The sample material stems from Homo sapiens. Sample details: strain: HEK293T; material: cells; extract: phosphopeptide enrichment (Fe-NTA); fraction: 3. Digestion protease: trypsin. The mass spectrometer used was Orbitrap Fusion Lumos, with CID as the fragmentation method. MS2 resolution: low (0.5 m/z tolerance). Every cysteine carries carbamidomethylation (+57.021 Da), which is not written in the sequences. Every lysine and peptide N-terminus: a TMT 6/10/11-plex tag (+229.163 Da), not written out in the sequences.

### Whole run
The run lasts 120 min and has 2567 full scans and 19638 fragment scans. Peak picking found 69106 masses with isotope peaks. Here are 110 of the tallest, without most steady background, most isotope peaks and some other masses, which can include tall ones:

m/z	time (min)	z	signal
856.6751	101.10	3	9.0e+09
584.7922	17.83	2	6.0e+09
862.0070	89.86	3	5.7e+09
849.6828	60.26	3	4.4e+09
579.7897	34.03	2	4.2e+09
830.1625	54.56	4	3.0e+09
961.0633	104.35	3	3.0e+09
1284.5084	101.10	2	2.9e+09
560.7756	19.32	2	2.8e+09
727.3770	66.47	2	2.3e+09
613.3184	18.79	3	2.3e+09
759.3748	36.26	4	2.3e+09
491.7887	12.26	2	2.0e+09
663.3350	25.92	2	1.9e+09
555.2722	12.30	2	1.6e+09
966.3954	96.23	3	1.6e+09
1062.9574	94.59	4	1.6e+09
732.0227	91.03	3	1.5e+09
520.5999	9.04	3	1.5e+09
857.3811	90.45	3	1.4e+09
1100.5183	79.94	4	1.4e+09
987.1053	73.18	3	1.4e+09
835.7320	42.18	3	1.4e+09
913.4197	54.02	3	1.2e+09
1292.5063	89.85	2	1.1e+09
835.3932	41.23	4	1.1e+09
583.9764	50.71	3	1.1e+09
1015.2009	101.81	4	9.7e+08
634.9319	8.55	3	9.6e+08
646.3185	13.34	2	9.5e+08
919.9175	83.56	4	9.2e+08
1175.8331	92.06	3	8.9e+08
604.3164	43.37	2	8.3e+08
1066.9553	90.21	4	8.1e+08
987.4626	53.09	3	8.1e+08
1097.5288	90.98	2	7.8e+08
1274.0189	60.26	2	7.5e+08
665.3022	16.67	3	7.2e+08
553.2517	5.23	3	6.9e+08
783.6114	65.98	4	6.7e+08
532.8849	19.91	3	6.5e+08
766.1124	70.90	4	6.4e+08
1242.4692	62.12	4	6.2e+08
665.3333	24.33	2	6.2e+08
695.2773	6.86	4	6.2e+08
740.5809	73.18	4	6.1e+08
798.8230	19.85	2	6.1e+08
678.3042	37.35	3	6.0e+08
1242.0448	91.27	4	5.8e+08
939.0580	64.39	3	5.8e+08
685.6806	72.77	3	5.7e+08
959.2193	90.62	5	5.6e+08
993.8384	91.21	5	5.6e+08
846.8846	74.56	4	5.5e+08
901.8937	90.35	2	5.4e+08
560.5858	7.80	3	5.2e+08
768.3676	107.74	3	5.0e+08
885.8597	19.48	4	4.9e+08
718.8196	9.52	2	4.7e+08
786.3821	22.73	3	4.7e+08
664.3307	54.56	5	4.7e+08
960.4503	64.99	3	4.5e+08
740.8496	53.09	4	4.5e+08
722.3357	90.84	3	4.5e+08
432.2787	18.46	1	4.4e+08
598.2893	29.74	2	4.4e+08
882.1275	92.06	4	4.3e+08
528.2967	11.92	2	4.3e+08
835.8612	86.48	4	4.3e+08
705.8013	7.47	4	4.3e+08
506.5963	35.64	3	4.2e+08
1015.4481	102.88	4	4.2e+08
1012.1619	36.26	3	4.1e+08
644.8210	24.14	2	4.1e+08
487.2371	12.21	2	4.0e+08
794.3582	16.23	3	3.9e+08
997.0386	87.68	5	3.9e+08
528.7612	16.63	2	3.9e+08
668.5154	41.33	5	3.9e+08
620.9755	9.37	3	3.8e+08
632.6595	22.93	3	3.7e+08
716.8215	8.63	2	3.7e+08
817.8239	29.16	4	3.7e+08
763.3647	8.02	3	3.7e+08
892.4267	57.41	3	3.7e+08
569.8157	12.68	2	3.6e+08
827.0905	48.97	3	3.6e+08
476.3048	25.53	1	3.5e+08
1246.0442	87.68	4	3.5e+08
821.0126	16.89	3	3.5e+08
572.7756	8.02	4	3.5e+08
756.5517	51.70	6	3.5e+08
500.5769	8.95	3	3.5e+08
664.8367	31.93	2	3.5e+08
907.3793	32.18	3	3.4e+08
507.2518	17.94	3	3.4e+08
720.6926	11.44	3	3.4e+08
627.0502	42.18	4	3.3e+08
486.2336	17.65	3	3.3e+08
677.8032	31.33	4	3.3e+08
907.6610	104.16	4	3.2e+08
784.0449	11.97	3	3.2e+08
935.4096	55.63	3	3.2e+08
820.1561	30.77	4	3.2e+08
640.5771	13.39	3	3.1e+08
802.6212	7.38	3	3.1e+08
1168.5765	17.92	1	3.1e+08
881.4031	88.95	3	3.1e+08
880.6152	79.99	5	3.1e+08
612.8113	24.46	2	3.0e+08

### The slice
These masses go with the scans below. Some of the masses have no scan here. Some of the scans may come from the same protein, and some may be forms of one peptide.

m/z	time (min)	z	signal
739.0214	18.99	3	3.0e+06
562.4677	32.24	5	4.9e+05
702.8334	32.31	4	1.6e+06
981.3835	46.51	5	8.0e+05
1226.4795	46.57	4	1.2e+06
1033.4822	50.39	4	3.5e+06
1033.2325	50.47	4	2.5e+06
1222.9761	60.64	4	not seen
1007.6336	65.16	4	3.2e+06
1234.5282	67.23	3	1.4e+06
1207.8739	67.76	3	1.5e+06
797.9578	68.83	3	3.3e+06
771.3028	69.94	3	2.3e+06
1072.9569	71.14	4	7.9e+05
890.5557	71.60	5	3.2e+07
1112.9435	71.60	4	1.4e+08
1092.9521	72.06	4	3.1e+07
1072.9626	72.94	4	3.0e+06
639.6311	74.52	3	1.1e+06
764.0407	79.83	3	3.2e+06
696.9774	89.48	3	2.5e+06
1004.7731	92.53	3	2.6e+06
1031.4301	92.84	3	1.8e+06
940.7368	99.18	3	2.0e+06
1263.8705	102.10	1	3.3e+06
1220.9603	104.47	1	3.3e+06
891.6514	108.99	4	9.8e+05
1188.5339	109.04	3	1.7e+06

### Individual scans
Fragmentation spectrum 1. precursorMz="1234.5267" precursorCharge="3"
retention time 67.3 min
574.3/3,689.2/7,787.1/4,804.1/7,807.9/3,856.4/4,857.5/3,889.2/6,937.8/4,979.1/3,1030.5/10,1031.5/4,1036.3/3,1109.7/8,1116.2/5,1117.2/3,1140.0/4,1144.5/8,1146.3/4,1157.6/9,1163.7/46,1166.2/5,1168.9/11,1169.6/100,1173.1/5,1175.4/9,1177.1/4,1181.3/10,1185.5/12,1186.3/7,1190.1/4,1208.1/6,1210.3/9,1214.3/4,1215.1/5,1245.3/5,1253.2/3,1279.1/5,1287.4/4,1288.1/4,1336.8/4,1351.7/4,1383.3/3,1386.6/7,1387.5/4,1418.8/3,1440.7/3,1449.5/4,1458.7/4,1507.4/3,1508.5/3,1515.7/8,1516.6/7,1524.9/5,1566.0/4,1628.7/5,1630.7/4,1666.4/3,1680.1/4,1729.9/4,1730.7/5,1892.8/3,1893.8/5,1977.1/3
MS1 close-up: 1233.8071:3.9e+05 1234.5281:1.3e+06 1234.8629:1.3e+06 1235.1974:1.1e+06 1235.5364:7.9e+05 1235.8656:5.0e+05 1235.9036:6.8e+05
Top hit: DNDDDQS(ph)DKGT(ph)YTIELENPNSEEVEAR
P(correct): 75%
Other possibilities: DNDDDQS(ph)DKGTYT(ph)IELENPNSEEVEAR, probability 15%
Too few site-determining ions to place the modification firmly.
From: Centrosomal protein of 170 kDa (CEP170, Q5SW79)
Fragment matches (top candidate): 1030.5 is y(9) | 1144.5 is y(10) | 1386.6 is y(12) | 1892.8 is y(16) | 574.3 is b(3) | 689.2 is b(4) | 1214.3 is b(8) | 1215.1 is b(16) 2+ | 1253.2 is y(20)-H3PO4 2+ | 1109.7 is b(15)-H3PO4 2+ | 1166.2 is b(16)-H3PO4 2+ | 1287.4 is b(18)-H3PO4 2+ | 1515.7 is y(13) or y(24)-H3PO4 2+ | 1031.5 is y(9) isotope | 1387.5 is y(12) isotope

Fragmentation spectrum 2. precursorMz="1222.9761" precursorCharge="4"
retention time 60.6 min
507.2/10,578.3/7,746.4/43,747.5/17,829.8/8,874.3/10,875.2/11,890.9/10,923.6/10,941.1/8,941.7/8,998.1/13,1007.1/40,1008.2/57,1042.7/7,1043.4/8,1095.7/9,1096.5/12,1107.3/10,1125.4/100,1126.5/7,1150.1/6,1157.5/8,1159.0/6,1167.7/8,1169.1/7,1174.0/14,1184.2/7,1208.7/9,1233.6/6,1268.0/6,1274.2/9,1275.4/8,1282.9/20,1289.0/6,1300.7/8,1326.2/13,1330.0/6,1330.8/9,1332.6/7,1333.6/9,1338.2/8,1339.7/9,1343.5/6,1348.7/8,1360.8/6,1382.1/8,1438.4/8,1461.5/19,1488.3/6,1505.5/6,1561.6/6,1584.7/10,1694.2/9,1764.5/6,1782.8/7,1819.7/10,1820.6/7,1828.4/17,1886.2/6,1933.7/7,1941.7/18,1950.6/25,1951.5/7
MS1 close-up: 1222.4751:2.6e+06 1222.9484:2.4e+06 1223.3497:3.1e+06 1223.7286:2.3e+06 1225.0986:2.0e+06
Top hit: KEDS(ph)DEEEDDDSEEDEEDDEDEDEDEDEIEPAAMK as its M+2 isotope
P(correct): 65%
Other possibilities: KEDSDEEEDDDS(ph)EEDEEDDEDEDEDEDEIEPAAMK as its M+2 isotope, probability 20%
Too few site-determining ions to place the modification firmly.
From: Nucleolin (NCL, P19338)
Fragment matches (top candidate): 507.2 is y(2) | 578.3 is y(3) | 746.4 is y(5) | 875.2 is y(6) | 1694.2 is y(27) 2+ | 923.6 is b(11) 2+ | 1950.6 is b(28) 2+ | 874.3 is b(11)-H3PO4 2+ | 1169.1 is b(16)-H3PO4 2+ | 1233.6 is b(17)-H3PO4 2+ | 1330.8 is b(18)-H2O 2+ | 1095.7 is b(14) 2+ or y(17)-H2O 2+ | 1339.7 is b(18) 2+ or y(21)-H2O 2+ | 1828.4 is b(26) 2+ or b(11)-NH3 | 747.5 is y(5) isotope

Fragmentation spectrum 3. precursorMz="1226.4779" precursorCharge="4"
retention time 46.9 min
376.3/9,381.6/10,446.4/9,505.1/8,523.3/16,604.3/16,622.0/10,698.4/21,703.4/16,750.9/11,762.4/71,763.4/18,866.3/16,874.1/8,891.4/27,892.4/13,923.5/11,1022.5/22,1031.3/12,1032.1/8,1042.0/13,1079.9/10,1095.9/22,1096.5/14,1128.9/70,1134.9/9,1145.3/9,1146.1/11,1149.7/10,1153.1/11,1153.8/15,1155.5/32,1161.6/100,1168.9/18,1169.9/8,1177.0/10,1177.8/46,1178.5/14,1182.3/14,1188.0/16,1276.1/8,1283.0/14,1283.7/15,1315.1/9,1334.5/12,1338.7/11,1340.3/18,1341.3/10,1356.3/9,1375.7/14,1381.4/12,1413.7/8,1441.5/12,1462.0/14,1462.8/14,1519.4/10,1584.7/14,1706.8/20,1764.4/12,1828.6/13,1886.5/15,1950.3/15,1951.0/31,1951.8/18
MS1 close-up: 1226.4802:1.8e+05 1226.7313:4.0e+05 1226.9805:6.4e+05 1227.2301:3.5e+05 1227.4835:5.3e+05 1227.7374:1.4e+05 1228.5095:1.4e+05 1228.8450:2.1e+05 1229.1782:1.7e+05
Top hit: KEDS(ph)DEEEDDDSEEDEEDDEDEDEDEDEIEPAAM(ox)K
P(correct): 95%
From: Nucleolin (NCL, P19338)
Fragment matches: 376.3 is y(1) | 523.3 is y(2) | 762.4 is y(5) | 381.6 is y(5) 2+ | 891.4 is y(6) | 446.4 is y(6) 2+ | 622.0 is b(6) 2+ | 750.9 is b(8) 2+ | 923.5 is b(11) 2+ | 1031.3 is b(13) 2+ | 1095.9 is b(14) 2+ | 1153.8 is b(15) 2+ | 1283.0 is b(17) 2+ | 1340.3 is b(18) 2+ | 1462.0 is b(20) 2+ | 1519.4 is b(21) 2+ | 1950.3 is b(28) 2+ | 1161.6 is y(18)-H2O 2+ | 698.4 is b(2)-H2O | 1168.9 is b(16)-H3PO4 2+ | 763.4 is y(5) isotope | 892.4 is y(6) isotope

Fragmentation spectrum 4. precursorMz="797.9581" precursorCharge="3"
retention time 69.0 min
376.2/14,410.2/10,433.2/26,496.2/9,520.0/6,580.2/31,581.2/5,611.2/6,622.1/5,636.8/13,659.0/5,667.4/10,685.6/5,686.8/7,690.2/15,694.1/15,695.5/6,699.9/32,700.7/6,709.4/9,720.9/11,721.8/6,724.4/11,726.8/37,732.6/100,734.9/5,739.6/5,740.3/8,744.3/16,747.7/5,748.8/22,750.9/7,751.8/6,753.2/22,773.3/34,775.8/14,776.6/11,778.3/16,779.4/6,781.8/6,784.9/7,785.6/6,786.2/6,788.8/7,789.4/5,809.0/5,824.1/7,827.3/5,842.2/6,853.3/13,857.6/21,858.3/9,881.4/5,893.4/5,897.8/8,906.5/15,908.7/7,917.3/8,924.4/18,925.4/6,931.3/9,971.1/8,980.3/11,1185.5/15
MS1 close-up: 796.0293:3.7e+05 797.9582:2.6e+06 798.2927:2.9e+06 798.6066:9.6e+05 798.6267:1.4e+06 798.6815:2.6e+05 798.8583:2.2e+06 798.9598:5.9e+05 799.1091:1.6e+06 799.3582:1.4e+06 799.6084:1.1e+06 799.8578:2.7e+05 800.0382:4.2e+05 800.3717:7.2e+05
Top hit: FPTDYAS(ph)T(ph)S(ph)EDEFGSNR
P(correct): 95%
From: Centrosomal protein of 170 kDa (CEP170, Q5SW79)
Fragment matches: 376.2 is y(3) | 433.2 is y(4) | 580.2 is y(5) | 709.4 is y(6) | 734.9 is y(11) 2+ | 690.2 is b(4) | 853.3 is b(5) | 924.4 is b(6) | 636.8 is b(8) 2+ | 784.9 is b(10) 2+ | 980.3 is b(13) 2+ | 685.6 is y(11)-H3PO4 2+ | 775.8 is b(10)-H2O 2+ | 857.6 is b(12)-H3PO4 2+ | 897.8 is b(12)-H2O 2+ | 931.3 is b(13)-H3PO4 2+ | 906.5 is b(6)-H2O or b(12) 2+ | 581.2 is y(5) isotope | 925.4 is b(6) isotope

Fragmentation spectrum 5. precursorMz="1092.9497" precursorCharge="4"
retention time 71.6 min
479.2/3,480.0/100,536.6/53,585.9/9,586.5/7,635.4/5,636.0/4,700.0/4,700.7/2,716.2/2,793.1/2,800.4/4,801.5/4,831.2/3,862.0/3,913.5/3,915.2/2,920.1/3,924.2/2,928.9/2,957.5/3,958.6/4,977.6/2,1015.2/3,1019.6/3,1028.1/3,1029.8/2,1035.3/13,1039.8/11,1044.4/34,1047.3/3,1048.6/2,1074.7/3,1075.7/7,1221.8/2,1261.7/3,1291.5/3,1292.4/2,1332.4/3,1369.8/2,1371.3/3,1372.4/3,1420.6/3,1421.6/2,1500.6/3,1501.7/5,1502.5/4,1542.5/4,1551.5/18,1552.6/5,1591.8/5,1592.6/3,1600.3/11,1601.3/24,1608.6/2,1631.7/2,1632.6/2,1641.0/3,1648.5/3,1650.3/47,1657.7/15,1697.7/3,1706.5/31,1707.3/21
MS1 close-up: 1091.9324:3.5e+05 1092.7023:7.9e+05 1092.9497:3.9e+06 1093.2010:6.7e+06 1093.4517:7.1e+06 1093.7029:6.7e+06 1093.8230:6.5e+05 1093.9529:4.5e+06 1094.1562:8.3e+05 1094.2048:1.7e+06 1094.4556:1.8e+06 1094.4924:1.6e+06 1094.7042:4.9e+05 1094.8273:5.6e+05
Top hit: unknown

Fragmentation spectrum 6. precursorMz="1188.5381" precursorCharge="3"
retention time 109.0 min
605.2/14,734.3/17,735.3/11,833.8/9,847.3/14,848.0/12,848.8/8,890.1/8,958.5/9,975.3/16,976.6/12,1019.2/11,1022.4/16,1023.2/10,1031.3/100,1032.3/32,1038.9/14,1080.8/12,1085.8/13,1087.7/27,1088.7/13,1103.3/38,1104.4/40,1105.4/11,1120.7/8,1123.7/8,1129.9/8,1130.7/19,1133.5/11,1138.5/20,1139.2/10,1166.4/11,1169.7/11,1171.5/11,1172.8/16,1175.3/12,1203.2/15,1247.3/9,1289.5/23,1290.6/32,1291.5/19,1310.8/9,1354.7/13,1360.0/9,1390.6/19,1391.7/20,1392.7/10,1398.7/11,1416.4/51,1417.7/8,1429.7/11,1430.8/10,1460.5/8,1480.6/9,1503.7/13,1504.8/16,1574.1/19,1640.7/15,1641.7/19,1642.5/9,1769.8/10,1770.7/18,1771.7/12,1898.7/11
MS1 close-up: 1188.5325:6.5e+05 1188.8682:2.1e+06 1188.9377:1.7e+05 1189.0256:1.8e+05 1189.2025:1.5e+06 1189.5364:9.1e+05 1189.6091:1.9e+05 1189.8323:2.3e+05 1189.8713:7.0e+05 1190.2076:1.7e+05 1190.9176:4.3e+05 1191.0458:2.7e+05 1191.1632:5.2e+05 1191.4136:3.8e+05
Top hit: ESSNNEQDNS(ph)LLEQYLTSVQQLEDADER
P(correct): 85%
From: Centrosomal protein of 97 kDa (CEP97, Q8IW35)
Fragment matches: 605.2 is y(5) | 734.3 is y(6) | 847.3 is y(7) | 975.3 is y(8) | 1103.3 is y(9) | 1289.5 is y(11) | 1390.6 is y(12) | 1503.7 is y(13) | 833.8 is y(14) 2+ | 1019.2 is y(17) 2+ | 1133.5 is b(8) | 1247.3 is b(9) | 1640.7 is b(12) | 1769.8 is b(13) | 1031.3 is b(15) 2+ | 1087.7 is b(16) 2+ | 1138.5 is b(17) 2+ | 1480.6 is b(23) 2+ | 1038.9 is b(16)-H3PO4 2+ | 735.3 is y(6) isotope | 1391.7 is y(12) isotope | 1504.8 is y(13) isotope | 1641.7 is b(12) isotope

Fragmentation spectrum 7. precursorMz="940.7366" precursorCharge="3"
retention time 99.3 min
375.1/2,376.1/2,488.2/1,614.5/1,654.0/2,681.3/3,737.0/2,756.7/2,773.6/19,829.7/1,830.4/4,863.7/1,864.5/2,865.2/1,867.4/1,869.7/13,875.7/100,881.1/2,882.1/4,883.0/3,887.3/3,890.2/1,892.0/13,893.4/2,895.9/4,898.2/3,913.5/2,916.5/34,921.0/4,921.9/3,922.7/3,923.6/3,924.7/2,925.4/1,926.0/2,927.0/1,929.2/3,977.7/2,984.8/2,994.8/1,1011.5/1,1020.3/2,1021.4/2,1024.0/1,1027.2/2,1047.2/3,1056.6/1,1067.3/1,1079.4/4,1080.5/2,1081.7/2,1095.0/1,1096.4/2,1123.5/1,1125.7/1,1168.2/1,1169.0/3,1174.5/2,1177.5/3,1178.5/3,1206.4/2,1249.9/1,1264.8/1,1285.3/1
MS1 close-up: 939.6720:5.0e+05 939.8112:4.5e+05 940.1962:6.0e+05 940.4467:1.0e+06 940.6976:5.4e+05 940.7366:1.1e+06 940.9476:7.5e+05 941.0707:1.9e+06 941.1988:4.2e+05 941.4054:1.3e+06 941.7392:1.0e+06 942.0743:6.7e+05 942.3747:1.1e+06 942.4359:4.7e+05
Top hit: DTPAS(ph)VDS(ph)IPLEWDHDYDLSR
P(correct): 50%
Other possibilities: DT(ph)PASVDS(ph)IPLEWDHDYDLSR, probability 35%
Too few site-determining ions to place the modification firmly.
From: Nesprin-1 (SYNE1, Q8NF91)
Fragment matches (top candidate): 773.6 is y(12) 2+ | 887.3 is y(7)-H2O | 864.5 is y(14)-H3PO4 2+ | 1177.5 is b(9)-H3PO4 | 892.0 is b(13)-H2O 2+ | 1174.5 is b(18)-H3PO4 2+

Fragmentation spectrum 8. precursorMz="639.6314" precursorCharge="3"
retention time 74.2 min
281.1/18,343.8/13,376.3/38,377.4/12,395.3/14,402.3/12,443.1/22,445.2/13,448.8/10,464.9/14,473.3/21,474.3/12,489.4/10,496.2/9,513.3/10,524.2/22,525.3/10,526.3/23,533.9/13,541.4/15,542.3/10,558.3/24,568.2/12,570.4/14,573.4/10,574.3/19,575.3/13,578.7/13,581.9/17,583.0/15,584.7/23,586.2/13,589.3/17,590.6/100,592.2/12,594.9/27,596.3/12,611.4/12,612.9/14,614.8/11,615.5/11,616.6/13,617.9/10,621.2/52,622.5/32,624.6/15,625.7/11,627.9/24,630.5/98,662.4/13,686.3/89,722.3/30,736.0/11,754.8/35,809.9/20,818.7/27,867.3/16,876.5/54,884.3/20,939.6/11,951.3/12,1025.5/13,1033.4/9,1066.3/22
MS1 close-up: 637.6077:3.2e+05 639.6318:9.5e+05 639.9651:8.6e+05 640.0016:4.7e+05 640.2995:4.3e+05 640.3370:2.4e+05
Top hit: TNLQPLES(ph)TQSQDF
P(correct): 65%
Other possibilities: TNLQPLEST(ph)QSQDF, probability 25%
Too few site-determining ions to place the modification firmly.
From: DNA replication complex GINS protein PSF2 (GINS2, Q9Y248)
Fragment matches (top candidate): 281.1 is y(2) | 496.2 is y(4) | 445.2 is b(2) | 558.3 is b(3) | 686.3 is b(4) | 1025.5 is b(7) | 513.3 is b(7) 2+ | 754.8 is b(11) 2+ | 876.5 is b(13) 2+ | 662.4 is b(10)-H3PO4 2+

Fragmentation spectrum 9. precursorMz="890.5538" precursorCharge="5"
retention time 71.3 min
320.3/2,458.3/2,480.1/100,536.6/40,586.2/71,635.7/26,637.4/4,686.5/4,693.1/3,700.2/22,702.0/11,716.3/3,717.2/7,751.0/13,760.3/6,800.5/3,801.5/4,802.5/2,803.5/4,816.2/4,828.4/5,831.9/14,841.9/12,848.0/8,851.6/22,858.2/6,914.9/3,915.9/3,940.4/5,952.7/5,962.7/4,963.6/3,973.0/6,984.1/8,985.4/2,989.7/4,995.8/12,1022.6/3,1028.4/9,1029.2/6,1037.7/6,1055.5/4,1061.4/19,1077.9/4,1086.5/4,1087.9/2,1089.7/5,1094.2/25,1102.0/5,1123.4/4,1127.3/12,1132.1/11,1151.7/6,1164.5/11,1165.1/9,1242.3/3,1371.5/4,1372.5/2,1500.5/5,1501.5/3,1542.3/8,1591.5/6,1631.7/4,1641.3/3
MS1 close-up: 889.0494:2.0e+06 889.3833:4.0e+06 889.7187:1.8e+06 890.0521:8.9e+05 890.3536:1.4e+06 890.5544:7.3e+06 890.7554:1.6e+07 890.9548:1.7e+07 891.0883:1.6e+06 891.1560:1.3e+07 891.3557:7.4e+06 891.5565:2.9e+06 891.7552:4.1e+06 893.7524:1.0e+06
Top hit: EVEEDS(ph)EDEEMS(ph)EDEEDDS(ph)S(ph)GEEVVIPQKK
P(correct): 95%
From: Nucleolin (NCL, P19338)
Fragment matches: 480.1 is y(4) 2+ | 536.6 is y(5) 2+ | 586.2 is y(6) 2+ | 635.7 is y(7) 2+ | 700.2 is y(8) 2+ | 984.1 is y(20) 3+ | 458.3 is b(2) | 716.3 is b(4) | 1127.3 is b(7) | 1242.3 is b(8) | 1371.5 is b(9) | 1500.5 is b(10) | 751.0 is b(10) 2+ | 1631.7 is b(11) | 1086.5 is b(15) 2+ | 702.0 is b(10)-H3PO4 2+ | 1102.0 is b(16)-H3PO4 2+ | 1372.5 is b(9) isotope | 1501.5 is b(10) isotope

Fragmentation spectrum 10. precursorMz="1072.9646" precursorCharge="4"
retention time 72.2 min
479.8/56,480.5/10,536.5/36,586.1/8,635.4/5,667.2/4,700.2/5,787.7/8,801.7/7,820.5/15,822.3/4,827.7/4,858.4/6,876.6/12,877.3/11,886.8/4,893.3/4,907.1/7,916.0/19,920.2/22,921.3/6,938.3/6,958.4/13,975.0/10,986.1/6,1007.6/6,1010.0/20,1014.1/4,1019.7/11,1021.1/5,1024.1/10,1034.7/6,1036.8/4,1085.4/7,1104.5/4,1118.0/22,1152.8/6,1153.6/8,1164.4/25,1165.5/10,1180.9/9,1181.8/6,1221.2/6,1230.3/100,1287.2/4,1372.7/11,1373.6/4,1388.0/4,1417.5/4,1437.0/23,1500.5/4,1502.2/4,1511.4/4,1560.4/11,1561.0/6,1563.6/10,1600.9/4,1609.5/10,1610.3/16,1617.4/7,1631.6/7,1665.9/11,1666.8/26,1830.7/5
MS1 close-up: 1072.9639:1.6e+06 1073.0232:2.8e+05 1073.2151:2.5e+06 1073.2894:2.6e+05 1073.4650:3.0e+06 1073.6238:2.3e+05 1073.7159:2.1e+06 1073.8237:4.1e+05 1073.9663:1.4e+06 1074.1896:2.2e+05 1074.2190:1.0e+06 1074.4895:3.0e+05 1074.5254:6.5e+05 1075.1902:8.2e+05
Against scan 9, this peptide measures about 159.90 Da lighter. Shared peaks include scan 9's b(10), b(11), y(4) 2+, y(5) 2+, y(6) 2+, y(7) 2+ and y(8) 2+.
Top hit: EVEEDS(ph)EDEEMSEDEEDDSS(ph)GEEVVIPQKK
P(correct): 65%
Other possibilities: EVEEDS(ph)EDEEMSEDEEDDS(ph)SGEEVVIPQKK, probability 15%; EVEEDSEDEEMS(ph)EDEEDDSS(ph)GEEVVIPQKK, probability 5%
Too few site-determining ions to place the modification firmly.
From: Nucleolin (NCL, P19338)
Fragment matches (top candidate): 958.4 is y(4) | 479.8 is y(4) 2+ | 536.5 is y(5) 2+ | 586.1 is y(6) 2+ | 635.4 is y(7) 2+ | 700.2 is y(8) 2+ | 876.6 is y(11) 2+ | 920.2 is y(12) 2+ | 1164.4 is y(16) 2+ | 1500.5 is b(10) | 1631.6 is b(11) | 1609.5 is b(25) 2+ | 1152.8 is y(6)-H2O | 827.7 is y(11)-H3PO4 2+ | 986.1 is y(14)-H3PO4 2+ | 1372.7 is b(21)-H2O 2+ | 1437.0 is b(22)-H2O 2+ | 1617.4 is b(26)-H3PO4 2+ | 1560.4 is b(24) 2+ or b(25)-H3PO4 2+ | 1665.9 is b(27)-H3PO4 2+ or b(26) 2+

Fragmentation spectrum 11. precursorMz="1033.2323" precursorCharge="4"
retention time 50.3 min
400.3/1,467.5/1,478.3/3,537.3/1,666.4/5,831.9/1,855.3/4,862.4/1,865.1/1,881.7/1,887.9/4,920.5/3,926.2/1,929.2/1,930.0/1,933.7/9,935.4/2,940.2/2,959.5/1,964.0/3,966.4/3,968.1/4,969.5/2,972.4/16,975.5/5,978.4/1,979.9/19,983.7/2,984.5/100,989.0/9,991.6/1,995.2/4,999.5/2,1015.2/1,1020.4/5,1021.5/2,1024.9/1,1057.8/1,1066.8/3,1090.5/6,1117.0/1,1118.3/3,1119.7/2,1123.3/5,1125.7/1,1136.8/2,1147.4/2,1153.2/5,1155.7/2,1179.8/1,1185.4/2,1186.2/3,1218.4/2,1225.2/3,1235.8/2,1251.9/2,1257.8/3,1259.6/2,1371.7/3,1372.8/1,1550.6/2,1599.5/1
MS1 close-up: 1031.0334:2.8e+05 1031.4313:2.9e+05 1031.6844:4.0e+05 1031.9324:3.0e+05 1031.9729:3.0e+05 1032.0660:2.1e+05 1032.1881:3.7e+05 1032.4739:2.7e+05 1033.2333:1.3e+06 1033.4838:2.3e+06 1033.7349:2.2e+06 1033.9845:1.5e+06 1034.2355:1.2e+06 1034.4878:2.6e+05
Top hit: VAHEPVAPPEDKES(ph)ESEAKVDGETAS(ph)DSESR
P(correct): 35%
Other possibilities: VAHEPVAPPEDKES(ph)ESEAKVDGET(ph)ASDSESR, probability 20%; VAHEPVAPPEDKESES(ph)EAKVDGETAS(ph)DSESR, probability 10%; VAHEPVAPPEDKES(ph)ESEAKVDGETASDS(ph)ESR, probability 10%
Too few site-determining ions to place the modification firmly.
From: Phosphatidate cytidylyltransferase 2 (CDS2, O95674), if the peptide is right
Fragment matches (top candidate): 478.3 is y(4) | 1118.3 is y(10) | 989.0 is y(16) 2+ | 666.4 is b(4) | 1371.7 is b(11) | 1020.4 is y(10)-H3PO4 | 979.9 is y(16)-H2O 2+ | 964.0 is b(14)-H3PO4 2+ | 972.4 is b(21)-H3PO4 3+ | 1147.4 is b(26)-H3PO4 3+ | 1257.8 is b(29)-H3PO4 3+ | 933.7 is b(7) or b(19) 3+ | 1021.5 is y(10)-H3PO4 isotope | 1372.8 is b(11) isotope

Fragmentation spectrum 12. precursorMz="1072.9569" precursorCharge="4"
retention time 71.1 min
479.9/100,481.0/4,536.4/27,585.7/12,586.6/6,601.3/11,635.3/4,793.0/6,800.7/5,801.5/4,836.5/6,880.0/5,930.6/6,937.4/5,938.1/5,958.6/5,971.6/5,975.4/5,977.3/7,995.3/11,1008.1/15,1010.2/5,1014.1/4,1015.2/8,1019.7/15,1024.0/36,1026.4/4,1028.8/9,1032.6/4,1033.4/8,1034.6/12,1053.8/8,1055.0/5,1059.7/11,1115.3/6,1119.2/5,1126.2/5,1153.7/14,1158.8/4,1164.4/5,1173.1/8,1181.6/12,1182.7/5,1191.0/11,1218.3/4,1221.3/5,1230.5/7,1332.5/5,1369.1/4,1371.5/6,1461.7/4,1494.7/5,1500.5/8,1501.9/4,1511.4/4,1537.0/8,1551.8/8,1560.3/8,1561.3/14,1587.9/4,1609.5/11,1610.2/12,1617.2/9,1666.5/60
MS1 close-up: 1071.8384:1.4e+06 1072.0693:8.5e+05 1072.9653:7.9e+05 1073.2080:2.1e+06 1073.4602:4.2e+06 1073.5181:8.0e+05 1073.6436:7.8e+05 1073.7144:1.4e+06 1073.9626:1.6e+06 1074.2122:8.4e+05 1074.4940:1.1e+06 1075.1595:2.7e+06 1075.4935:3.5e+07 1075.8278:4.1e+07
Against scan 9, the neutral mass is about 159.93 Da lighter. Recurring here: scan 9's b(9), b(10), y(4) 2+ and y(5) 2+.
Top hit: EVEEDS(ph)EDEEMS(ph)EDEEDDSSGEEVVIPQKK
P(correct): 95%
From: Nucleolin (NCL, P19338)
Fragment matches: 958.6 is y(4) | 479.9 is y(4) 2+ | 536.4 is y(5) 2+ | 793.0 is y(10) 2+ | 836.5 is y(11) 2+ | 880.0 is y(12) 2+ | 995.3 is y(14) 2+ | 1059.7 is y(15) 2+ | 1181.6 is y(17) 2+ | 1371.5 is b(9) | 1500.5 is b(10) | 1609.5 is b(25) 2+ | 1666.5 is b(26) 2+ | 1332.5 is b(21)-H3PO4 2+ | 1461.7 is b(23)-H3PO4 2+ | 1617.2 is b(26)-H3PO4 2+ | 1153.7 is y(25) 3+ or y(6)-NH3

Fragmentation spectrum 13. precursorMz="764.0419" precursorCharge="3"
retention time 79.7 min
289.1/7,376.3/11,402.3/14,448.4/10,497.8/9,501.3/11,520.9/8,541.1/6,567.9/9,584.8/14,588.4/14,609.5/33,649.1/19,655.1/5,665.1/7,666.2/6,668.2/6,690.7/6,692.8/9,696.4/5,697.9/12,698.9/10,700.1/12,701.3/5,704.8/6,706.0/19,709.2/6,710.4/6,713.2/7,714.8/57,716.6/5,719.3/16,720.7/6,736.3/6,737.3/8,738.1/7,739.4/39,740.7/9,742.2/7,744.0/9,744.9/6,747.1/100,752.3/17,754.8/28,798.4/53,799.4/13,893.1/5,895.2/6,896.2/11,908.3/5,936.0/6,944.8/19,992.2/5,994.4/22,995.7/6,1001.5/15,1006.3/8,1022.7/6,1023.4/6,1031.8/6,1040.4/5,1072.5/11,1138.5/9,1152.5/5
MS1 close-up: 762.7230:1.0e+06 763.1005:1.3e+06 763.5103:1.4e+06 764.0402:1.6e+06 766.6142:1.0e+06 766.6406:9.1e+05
Top hit: AESAPLPVSADDT(ph)PEVLNR
P(correct): 99%
From: Phosphatidate cytidylyltransferase 2 (CDS2, O95674)
Fragment matches: 289.1 is y(2) | 402.3 is y(3) | 501.3 is y(4) | 908.3 is y(7) | 1023.4 is y(8) | 1138.5 is y(9) | 649.1 is y(11) 2+ | 747.1 is y(13) 2+ | 995.7 is y(18) 2+ | 588.4 is b(4) | 798.4 is b(6) | 448.4 is b(7) 2+ | 994.4 is b(8) | 497.8 is b(8) 2+ | 1152.5 is b(10) | 944.8 is b(16) 2+ | 1001.5 is b(17) 2+ | 710.4 is y(6)-NH3 | 1040.4 is y(9)-H3PO4 | 520.9 is y(9)-H3PO4 2+ | 697.9 is y(13)-H3PO4 2+ | 567.9 is b(10)-H2O 2+ | 896.2 is b(16)-H3PO4 2+ | 936.0 is b(16)-H2O 2+ | 799.4 is b(6) isotope

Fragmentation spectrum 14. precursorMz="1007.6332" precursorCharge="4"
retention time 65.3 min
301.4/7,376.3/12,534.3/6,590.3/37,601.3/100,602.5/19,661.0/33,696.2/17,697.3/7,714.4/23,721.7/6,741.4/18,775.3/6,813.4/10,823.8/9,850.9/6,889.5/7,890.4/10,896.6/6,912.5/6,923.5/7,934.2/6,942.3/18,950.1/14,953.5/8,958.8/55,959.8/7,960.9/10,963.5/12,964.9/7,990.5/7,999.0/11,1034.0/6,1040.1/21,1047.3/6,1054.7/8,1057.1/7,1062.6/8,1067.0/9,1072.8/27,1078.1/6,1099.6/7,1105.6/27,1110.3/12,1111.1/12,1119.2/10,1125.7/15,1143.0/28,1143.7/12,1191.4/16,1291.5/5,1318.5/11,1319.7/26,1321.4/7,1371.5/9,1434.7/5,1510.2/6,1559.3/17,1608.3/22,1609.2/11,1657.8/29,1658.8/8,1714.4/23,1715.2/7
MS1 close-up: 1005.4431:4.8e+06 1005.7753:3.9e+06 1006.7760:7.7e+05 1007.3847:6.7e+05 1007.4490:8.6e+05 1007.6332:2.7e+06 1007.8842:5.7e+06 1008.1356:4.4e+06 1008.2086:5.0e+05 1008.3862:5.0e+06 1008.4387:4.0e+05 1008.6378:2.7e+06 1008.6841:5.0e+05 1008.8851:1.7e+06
Top hit: EVEEDS(ph)EDEEM(ox)SEDEEDDS(ph)S(ph)GEEVVIPQK
P(correct): 30%
Other possibilities: EVEEDSEDEEM(ox)S(ph)EDEEDDS(ph)S(ph)GEEVVIPQK, probability 25%; EVEEDS(ph)EDEEM(ox)S(ph)EDEEDDSS(ph)GEEVVIPQK, probability 15%; EVEEDS(ph)EDEEM(ox)S(ph)EDEEDDS(ph)SGEEVVIPQK, probability 10%
Too few site-determining ions to place the modification firmly.
From: Nucleolin (NCL, P19338), if the peptide is right
Fragment matches (top candidate): 376.3 is y(1) | 601.3 is y(3) | 301.4 is y(3) 2+ | 714.4 is y(4) | 813.4 is y(5) | 912.5 is y(6) | 896.6 is y(13) 2+ | 960.9 is y(14) 2+ | 1191.4 is y(18) 2+ | 1371.5 is b(9) | 1054.7 is b(15) 2+ | 1119.2 is b(16) 2+ | 1657.8 is b(25) 2+ | 1714.4 is b(26) 2+ | 1034.0 is y(16)-H3PO4 2+ | 775.3 is b(11)-H3PO4 2+ | 1559.3 is b(24)-H3PO4 2+ | 602.5 is y(3) isotope

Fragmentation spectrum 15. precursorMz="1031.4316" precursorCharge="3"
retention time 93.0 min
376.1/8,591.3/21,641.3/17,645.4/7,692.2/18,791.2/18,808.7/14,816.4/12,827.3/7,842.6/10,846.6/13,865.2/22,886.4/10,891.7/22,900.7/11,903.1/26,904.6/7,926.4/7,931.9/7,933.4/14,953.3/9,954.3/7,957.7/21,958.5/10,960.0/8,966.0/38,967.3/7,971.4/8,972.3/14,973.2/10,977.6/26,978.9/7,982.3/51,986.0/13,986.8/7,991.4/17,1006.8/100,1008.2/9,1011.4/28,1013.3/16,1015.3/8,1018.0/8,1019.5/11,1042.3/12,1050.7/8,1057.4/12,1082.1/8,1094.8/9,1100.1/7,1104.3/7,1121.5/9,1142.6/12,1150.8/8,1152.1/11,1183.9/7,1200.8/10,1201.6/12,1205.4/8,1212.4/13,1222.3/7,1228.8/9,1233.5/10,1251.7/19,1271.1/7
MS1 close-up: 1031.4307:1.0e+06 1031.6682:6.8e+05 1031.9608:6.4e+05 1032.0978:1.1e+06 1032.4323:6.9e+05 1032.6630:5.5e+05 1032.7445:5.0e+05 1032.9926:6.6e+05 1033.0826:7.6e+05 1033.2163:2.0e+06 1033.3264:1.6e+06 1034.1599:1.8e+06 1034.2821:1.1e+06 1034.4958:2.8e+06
Top hit: DNS(ph)IS(ph)PES(ph)DVDTASTISLVTGETER
P(correct): 45%
Other possibilities: DNS(ph)IS(ph)PESDVDT(ph)ASTISLVTGETER, probability 20%
Too few site-determining ions to place the modification firmly.
From: Centrosomal protein of 170 kDa (CEP170, Q5SW79), if the peptide is right
Fragment matches (top candidate): 591.3 is y(5) | 692.2 is y(6) | 791.2 is y(7) | 904.6 is y(8) | 991.4 is y(9) | 1205.4 is y(11) | 865.2 is b(12) 2+ | 900.7 is b(13) 2+ | 1094.8 is b(17) 2+ | 1200.8 is b(19) 2+ | 1251.7 is b(20) 2+ | 886.4 is y(8)-H2O | 931.9 is y(18)-H3PO4 2+ | 641.3 is b(4)-H3PO4 | 816.4 is b(12)-H3PO4 2+ | 891.7 is b(13)-H2O 2+ | 986.0 is b(15)-H2O 2+ | 1042.3 is b(16)-H2O 2+ | 1142.6 is b(18)-H2O 2+ | 1152.1 is b(19)-H3PO4 2+ | 1271.1 is b(21)-H2O 2+

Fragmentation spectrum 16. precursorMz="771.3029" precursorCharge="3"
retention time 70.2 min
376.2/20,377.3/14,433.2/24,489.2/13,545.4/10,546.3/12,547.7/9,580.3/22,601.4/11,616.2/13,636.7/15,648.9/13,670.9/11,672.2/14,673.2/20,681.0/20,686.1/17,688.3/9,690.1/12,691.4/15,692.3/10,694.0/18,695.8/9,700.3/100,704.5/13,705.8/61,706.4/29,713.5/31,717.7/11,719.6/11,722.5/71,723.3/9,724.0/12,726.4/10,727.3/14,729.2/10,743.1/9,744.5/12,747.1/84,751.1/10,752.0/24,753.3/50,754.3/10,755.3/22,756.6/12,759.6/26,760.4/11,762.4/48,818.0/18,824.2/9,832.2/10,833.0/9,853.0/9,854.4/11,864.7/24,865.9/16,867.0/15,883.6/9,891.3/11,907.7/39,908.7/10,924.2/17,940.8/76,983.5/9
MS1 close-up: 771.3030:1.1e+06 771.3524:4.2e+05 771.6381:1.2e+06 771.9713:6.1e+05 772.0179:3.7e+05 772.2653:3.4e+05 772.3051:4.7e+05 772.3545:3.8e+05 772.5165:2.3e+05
Relative to scan 4, this peptide measures about 79.97 Da lighter. The peaks in common include scan 4's y(3), y(4) and y(5). Moved by the same mass, divided by the ion's charge: that scan's b(13) 2+ to 940.8.
Top hit: FPTDYAS(ph)TS(ph)EDEFGSNR
P(correct): 55%
Other possibilities: FPTDYAS(ph)T(ph)SEDEFGSNR, probability 15%; FPTDYAST(ph)S(ph)EDEFGSNR, probability 5%
Too few site-determining ions to place the modification firmly.
From: Centrosomal protein of 170 kDa (CEP170, Q5SW79), if the peptide is right
Fragment matches (top candidate): 376.2 is y(3) | 433.2 is y(4) | 580.3 is y(5) | 824.2 is y(7) | 940.8 is b(13) 2+ | 547.7 is b(8)-H3PO4 2+ | 695.8 is b(10)-H3PO4 2+ | 753.3 is b(11)-H3PO4 2+ | 818.0 is b(12)-H3PO4 2+

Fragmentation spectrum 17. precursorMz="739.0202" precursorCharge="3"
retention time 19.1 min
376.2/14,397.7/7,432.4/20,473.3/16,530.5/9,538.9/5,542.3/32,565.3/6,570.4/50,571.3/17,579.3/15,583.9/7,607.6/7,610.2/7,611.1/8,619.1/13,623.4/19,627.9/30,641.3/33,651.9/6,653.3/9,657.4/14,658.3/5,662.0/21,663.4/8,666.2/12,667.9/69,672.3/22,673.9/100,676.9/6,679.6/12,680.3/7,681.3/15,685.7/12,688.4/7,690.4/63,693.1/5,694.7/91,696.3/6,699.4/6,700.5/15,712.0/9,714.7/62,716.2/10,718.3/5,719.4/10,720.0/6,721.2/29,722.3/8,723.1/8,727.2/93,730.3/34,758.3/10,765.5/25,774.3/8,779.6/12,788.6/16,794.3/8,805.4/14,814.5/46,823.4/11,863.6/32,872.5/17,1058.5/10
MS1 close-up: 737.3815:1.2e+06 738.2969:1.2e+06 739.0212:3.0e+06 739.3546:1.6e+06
Top hit: SRS(ph)PGS(ph)PVGEGTGSPPK
P(correct): 90%
Other possibilities: S(ph)RSPGS(ph)PVGEGTGSPPK, probability 10%
Too few site-determining ions to place the modification firmly.
From: Alpha-adducin (ADD1, P35611)
Fragment matches (top candidate): 376.2 is y(1) | 570.4 is y(3) | 657.4 is y(4) | 872.5 is y(7) | 627.9 is y(11) 2+ | 788.6 is y(14) 2+ | 794.3 is b(5) | 397.7 is b(5) 2+ | 672.3 is b(10) 2+ | 542.3 is b(3)-H3PO4 | 432.4 is b(6)-H3PO4 2+ | 623.4 is b(10)-H3PO4 2+ | 663.4 is b(10)-H2O 2+ | 651.9 is b(11)-H3PO4 2+ | 774.3 is b(14)-H3PO4 2+ | 814.5 is b(14)-H2O 2+ | 473.3 is b(2) or y(2) | 579.3 is b(8) 2+ or y(10) 2+ | 823.4 is b(14) 2+ or b(15)-H3PO4 2+ | 1058.5 is b(7) or y(9) | 571.3 is y(3) isotope | 658.3 is y(4) isotope

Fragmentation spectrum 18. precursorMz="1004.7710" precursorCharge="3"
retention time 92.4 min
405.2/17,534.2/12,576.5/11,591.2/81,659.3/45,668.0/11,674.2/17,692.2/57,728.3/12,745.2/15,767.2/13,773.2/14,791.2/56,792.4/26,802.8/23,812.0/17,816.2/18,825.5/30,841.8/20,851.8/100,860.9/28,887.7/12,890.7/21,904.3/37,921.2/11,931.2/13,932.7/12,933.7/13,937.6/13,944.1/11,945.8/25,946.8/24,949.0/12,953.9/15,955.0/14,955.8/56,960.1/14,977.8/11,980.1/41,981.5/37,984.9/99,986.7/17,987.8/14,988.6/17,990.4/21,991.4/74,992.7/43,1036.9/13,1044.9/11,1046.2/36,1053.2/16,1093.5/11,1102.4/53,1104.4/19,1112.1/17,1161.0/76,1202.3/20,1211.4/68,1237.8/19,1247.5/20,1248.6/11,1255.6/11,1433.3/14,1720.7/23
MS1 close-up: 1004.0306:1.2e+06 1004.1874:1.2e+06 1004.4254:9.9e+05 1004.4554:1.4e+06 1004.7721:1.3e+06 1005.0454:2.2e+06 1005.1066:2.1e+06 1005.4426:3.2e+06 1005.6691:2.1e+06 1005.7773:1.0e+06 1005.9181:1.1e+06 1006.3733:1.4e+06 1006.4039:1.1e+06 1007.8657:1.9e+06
Top hit: DNSIS(ph)PES(ph)DVDTASTISLVTGETER
P(correct): 65%
Other possibilities: DNSIS(ph)PESDVDT(ph)ASTISLVTGETER, probability 15%
Too few site-determining ions to place the modification firmly.
From: Centrosomal protein of 170 kDa (CEP170, Q5SW79), if the peptide is right
Fragment matches (top candidate): 405.2 is y(3) | 534.2 is y(4) | 591.2 is y(5) | 692.2 is y(6) | 791.2 is y(7) | 904.3 is y(8) | 991.4 is y(9) | 1104.4 is y(10) | 659.3 is b(4) | 1433.3 is b(10) | 825.5 is b(12) 2+ | 1720.7 is b(13) | 860.9 is b(13) 2+ | 1161.0 is b(19) 2+ | 1211.4 is b(20) 2+ | 674.2 is y(6)-H2O | 1044.9 is y(20)-H3PO4 2+ | 728.3 is b(5)-H3PO4 | 816.2 is b(12)-H2O 2+ | 812.0 is b(13)-H3PO4 2+ | 851.8 is b(13)-H2O 2+ | 945.8 is b(15)-H2O 2+ | 1102.4 is b(18)-H2O 2+ | 1112.1 is b(19)-H3PO4 2+ | 1255.6 is b(22)-H3PO4 2+ | 1202.3 is b(8)-NH3 or b(20)-H2O 2+ | 792.4 is y(7) isotope

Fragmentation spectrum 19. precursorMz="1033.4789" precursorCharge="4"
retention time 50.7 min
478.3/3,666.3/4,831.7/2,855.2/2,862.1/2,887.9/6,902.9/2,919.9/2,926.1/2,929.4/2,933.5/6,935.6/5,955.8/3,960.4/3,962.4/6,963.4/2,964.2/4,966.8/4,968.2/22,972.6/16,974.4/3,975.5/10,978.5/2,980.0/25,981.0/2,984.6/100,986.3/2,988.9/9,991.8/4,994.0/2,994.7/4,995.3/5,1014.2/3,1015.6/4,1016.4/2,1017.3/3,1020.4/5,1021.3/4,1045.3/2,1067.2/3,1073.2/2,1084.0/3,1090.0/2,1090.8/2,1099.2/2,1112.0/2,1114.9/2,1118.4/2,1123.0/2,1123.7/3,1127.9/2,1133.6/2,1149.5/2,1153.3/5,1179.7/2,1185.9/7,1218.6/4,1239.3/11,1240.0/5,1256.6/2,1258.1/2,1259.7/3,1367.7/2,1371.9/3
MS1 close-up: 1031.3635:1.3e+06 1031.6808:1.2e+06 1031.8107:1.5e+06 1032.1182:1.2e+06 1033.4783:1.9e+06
Top hit: VAHEPVAPPEDKES(ph)ESEAKVDGETAS(ph)DSESR as its M+1 isotope
P(correct): 25%
Other possibilities: VAHEPVAPPEDKESES(ph)EAKVDGETAS(ph)DSESR as its M+1 isotope, probability 15%; VAHEPVAPPEDKES(ph)ESEAKVDGET(ph)ASDSESR as its M+1 isotope, probability 10%; VAHEPVAPPEDKES(ph)ESEAKVDGETASDS(ph)ESR as its M+1 isotope, probability 10%
Too few site-determining ions to place the modification firmly.
From: Phosphatidate cytidylyltransferase 2 (CDS2, O95674), if the peptide is right
Fragment matches (top candidate): 478.3 is y(4) | 1118.4 is y(10) | 988.9 is y(16) 2+ | 666.3 is b(4) | 933.5 is b(7) | 1256.6 is b(10) | 1020.4 is y(10)-H3PO4 | 980.0 is y(16)-H2O 2+ | 964.2 is b(14)-H3PO4 2+ | 972.6 is b(21)-H3PO4 3+ | 1021.3 is y(10)-H3PO4 isotope

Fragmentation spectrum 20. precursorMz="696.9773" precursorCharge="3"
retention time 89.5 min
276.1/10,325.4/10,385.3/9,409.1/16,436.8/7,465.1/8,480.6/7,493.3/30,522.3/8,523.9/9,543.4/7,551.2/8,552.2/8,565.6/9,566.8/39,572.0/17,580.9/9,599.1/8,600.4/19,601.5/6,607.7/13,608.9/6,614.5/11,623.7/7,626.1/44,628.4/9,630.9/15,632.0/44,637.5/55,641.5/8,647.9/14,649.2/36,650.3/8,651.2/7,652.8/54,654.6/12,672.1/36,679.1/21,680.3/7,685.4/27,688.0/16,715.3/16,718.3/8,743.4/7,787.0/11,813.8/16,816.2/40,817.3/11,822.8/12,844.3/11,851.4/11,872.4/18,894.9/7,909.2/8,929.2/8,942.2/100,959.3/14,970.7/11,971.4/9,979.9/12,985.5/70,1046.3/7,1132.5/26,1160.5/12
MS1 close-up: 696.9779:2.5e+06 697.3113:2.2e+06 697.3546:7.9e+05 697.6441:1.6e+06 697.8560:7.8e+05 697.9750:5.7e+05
Top hit: AWLDEDSNLS(ph)PS(ph)PLR
P(correct): 99%
From: INO80 complex subunit B (INO80B, Q9C086)
Fragment matches: 552.2 is y(4) | 649.2 is y(5) | 816.2 is y(6) | 929.2 is y(7) | 465.1 is y(7) 2+ | 522.3 is y(8) 2+ | 565.6 is y(9) 2+ | 623.7 is y(10) 2+ | 688.0 is y(11) 2+ | 894.9 is y(14) 2+ | 600.4 is b(3) | 715.3 is b(4) | 844.3 is b(5) | 959.3 is b(6) | 1046.3 is b(7) | 523.9 is b(7) 2+ | 1160.5 is b(8) | 580.9 is b(8) 2+ | 637.5 is b(9) 2+ | 551.2 is y(5)-H3PO4 | 276.1 is y(5)-H3PO4 2+ | 718.3 is y(6)-H3PO4 | 628.4 is b(9)-H2O 2+ | 672.1 is b(10)-H3PO4 2+ | 601.5 is b(3) isotope | 650.3 is y(5) isotope | 817.3 is y(6) isotope

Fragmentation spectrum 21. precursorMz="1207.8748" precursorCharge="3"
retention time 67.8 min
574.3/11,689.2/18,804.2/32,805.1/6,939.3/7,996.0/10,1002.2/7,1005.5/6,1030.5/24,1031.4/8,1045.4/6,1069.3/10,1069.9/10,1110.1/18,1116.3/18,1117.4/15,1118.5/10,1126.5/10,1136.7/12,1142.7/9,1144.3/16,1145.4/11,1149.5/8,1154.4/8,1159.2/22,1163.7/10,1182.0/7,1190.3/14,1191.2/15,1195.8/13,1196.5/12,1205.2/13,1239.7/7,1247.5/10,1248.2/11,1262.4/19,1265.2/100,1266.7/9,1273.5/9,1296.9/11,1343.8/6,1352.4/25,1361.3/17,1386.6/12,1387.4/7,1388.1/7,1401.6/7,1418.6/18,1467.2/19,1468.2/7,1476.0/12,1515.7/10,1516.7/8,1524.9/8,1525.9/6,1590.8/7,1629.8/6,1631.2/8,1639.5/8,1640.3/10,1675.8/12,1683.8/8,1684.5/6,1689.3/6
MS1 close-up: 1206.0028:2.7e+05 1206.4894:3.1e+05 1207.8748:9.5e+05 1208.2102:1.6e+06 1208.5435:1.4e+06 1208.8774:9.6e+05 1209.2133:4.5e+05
Top hit: DNDDDQSDKGTYT(ph)IELENPNSEEVEAR
P(correct): 30%
Other possibilities: DNDDDQSDKGT(ph)YTIELENPNSEEVEAR, probability 25%; DNDDDQS(ph)DKGTYTIELENPNSEEVEAR, probability 25%
Too few site-determining ions to place the modification firmly.
From: Centrosomal protein of 170 kDa (CEP170, Q5SW79)
Fragment matches (top candidate): 1030.5 is y(9) | 1144.3 is y(10) | 1273.5 is y(11) | 1386.6 is y(12) | 1515.7 is y(13) | 1467.2 is y(23) 2+ | 1524.9 is y(24) 2+ | 574.3 is b(3) | 689.2 is b(4) | 804.2 is b(5) | 1239.7 is b(17) 2+ | 1195.8 is y(19)-H3PO4 2+ | 1116.3 is b(8)-H2O | 1005.5 is b(14)-H3PO4 2+ | 1069.9 is b(15)-H3PO4 2+ | 1247.5 is b(18)-H3PO4 2+ | 1126.5 is b(16)-H3PO4 2+ or y(10)-H2O | 1296.9 is b(18) 2+ or y(21)-H3PO4 2+ | 805.1 is b(5) isotope | 1031.4 is y(9) isotope | 1117.4 is b(8)-H2O isotope | 1145.4 is y(10) isotope | 1516.7 is y(13) isotope

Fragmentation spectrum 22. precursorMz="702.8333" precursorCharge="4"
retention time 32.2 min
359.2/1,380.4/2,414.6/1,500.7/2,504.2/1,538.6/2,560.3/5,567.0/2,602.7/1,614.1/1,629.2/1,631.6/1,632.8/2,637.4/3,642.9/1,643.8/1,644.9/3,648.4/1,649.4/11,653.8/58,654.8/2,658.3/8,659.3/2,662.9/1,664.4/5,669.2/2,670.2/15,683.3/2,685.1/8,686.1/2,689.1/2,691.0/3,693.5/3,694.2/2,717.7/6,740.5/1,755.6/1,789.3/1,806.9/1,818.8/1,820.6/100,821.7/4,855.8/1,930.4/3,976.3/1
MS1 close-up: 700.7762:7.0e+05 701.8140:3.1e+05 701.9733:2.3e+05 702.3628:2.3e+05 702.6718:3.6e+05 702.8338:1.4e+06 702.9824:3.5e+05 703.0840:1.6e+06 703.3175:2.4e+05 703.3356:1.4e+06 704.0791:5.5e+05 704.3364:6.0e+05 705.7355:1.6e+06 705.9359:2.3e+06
Top hit: EREDS(ph)GDAEAHAFKS(ph)PSK
P(correct): 95%
From: Bromodomain-containing protein 7 (BRD7, Q9NPI1)
Fragment matches: 560.3 is y(3) | 820.6 is y(10) 2+ | 380.4 is b(4) 2+ | 649.4 is b(9) 2+ | 685.1 is b(10) 2+ | 500.7 is b(7)-H3PO4 2+

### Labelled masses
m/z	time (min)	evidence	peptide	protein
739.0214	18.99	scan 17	SRS(ph)PGS(ph)PVGEGTGSPPK (site uncertain)	ADD1
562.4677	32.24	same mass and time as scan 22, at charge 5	EREDS(ph)GDAEAHAFKS(ph)PSK	BRD7
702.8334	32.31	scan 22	EREDS(ph)GDAEAHAFKS(ph)PSK	BRD7
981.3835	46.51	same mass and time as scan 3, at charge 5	KEDS(ph)DEEEDDDSEEDEEDDEDEDEDEDEIEPAAM(ox)K	NCL
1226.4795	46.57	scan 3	KEDS(ph)DEEEDDDSEEDEEDDEDEDEDEDEIEPAAM(ox)K	NCL
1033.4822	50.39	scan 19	VAHEPVAPPEDKES(ph)ESEAKVDGETAS(ph)DSESR as its M+1 isotope (only a guess)	CDS2, if the peptide is right
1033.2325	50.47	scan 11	VAHEPVAPPEDKES(ph)ESEAKVDGETAS(ph)DSESR (only a guess)	CDS2, if the peptide is right
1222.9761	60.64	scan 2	KEDS(ph)DEEEDDDSEEDEEDDEDEDEDEDEIEPAAMK as its M+2 isotope (site uncertain)	NCL
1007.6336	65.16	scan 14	EVEEDS(ph)EDEEM(ox)SEDEEDDS(ph)S(ph)GEEVVIPQK (only a guess)	NCL, if the peptide is right
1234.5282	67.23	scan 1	DNDDDQS(ph)DKGT(ph)YTIELENPNSEEVEAR (site uncertain)	CEP170
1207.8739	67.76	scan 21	DNDDDQSDKGTYT(ph)IELENPNSEEVEAR (site uncertain)	CEP170
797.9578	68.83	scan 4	FPTDYAS(ph)T(ph)S(ph)EDEFGSNR	CEP170
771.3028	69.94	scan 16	FPTDYAS(ph)TS(ph)EDEFGSNR (uncertain)	CEP170, if the peptide is right
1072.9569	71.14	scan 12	EVEEDS(ph)EDEEMS(ph)EDEEDDSSGEEVVIPQKK	NCL
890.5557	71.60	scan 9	EVEEDS(ph)EDEEMS(ph)EDEEDDS(ph)S(ph)GEEVVIPQKK	NCL
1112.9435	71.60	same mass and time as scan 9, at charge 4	EVEEDS(ph)EDEEMS(ph)EDEEDDS(ph)S(ph)GEEVVIPQKK	NCL
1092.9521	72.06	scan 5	unassigned	-
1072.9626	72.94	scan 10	EVEEDS(ph)EDEEMSEDEEDDSS(ph)GEEVVIPQKK (site uncertain)	NCL
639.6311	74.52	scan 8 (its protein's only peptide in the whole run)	TNLQPLES(ph)TQSQDF (site uncertain)	GINS2 (rests on one peptide)
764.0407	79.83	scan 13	AESAPLPVSADDT(ph)PEVLNR	CDS2
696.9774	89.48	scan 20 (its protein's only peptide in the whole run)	AWLDEDSNLS(ph)PS(ph)PLR	INO80B (rests on one peptide)
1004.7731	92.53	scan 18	DNSIS(ph)PES(ph)DVDTASTISLVTGETER (uncertain)	CEP170, if the peptide is right
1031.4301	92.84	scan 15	DNS(ph)IS(ph)PES(ph)DVDTASTISLVTGETER (only a guess)	CEP170, if the peptide is right
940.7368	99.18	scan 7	DTPAS(ph)VDS(ph)IPLEWDHDYDLSR (site uncertain)	SYNE1
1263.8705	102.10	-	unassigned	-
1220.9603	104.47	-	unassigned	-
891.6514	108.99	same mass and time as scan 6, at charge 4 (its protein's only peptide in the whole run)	ESSNNEQDNS(ph)LLEQYLTSVQQLEDADER	CEP97 (rests on one peptide)
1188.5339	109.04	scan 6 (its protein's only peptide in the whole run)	ESSNNEQDNS(ph)LLEQYLTSVQQLEDADER	CEP97 (rests on one peptide)

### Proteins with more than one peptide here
- Scans 1, 4 and 21: 2 peptides of Centrosomal protein of 170 kDa (CEP170, Q5SW79). These scans cover residues 491-517 and 1233-1249 of its 1584 residues. Scans 15, 16 and 18 may belong here too.
- Scans 2, 3, 9, 10 and 12: 2 peptides of Nucleolin (NCL, P19338). These scans cover residues 23-52 and 142-176 of its 710 residues. Scan 14 may belong here too.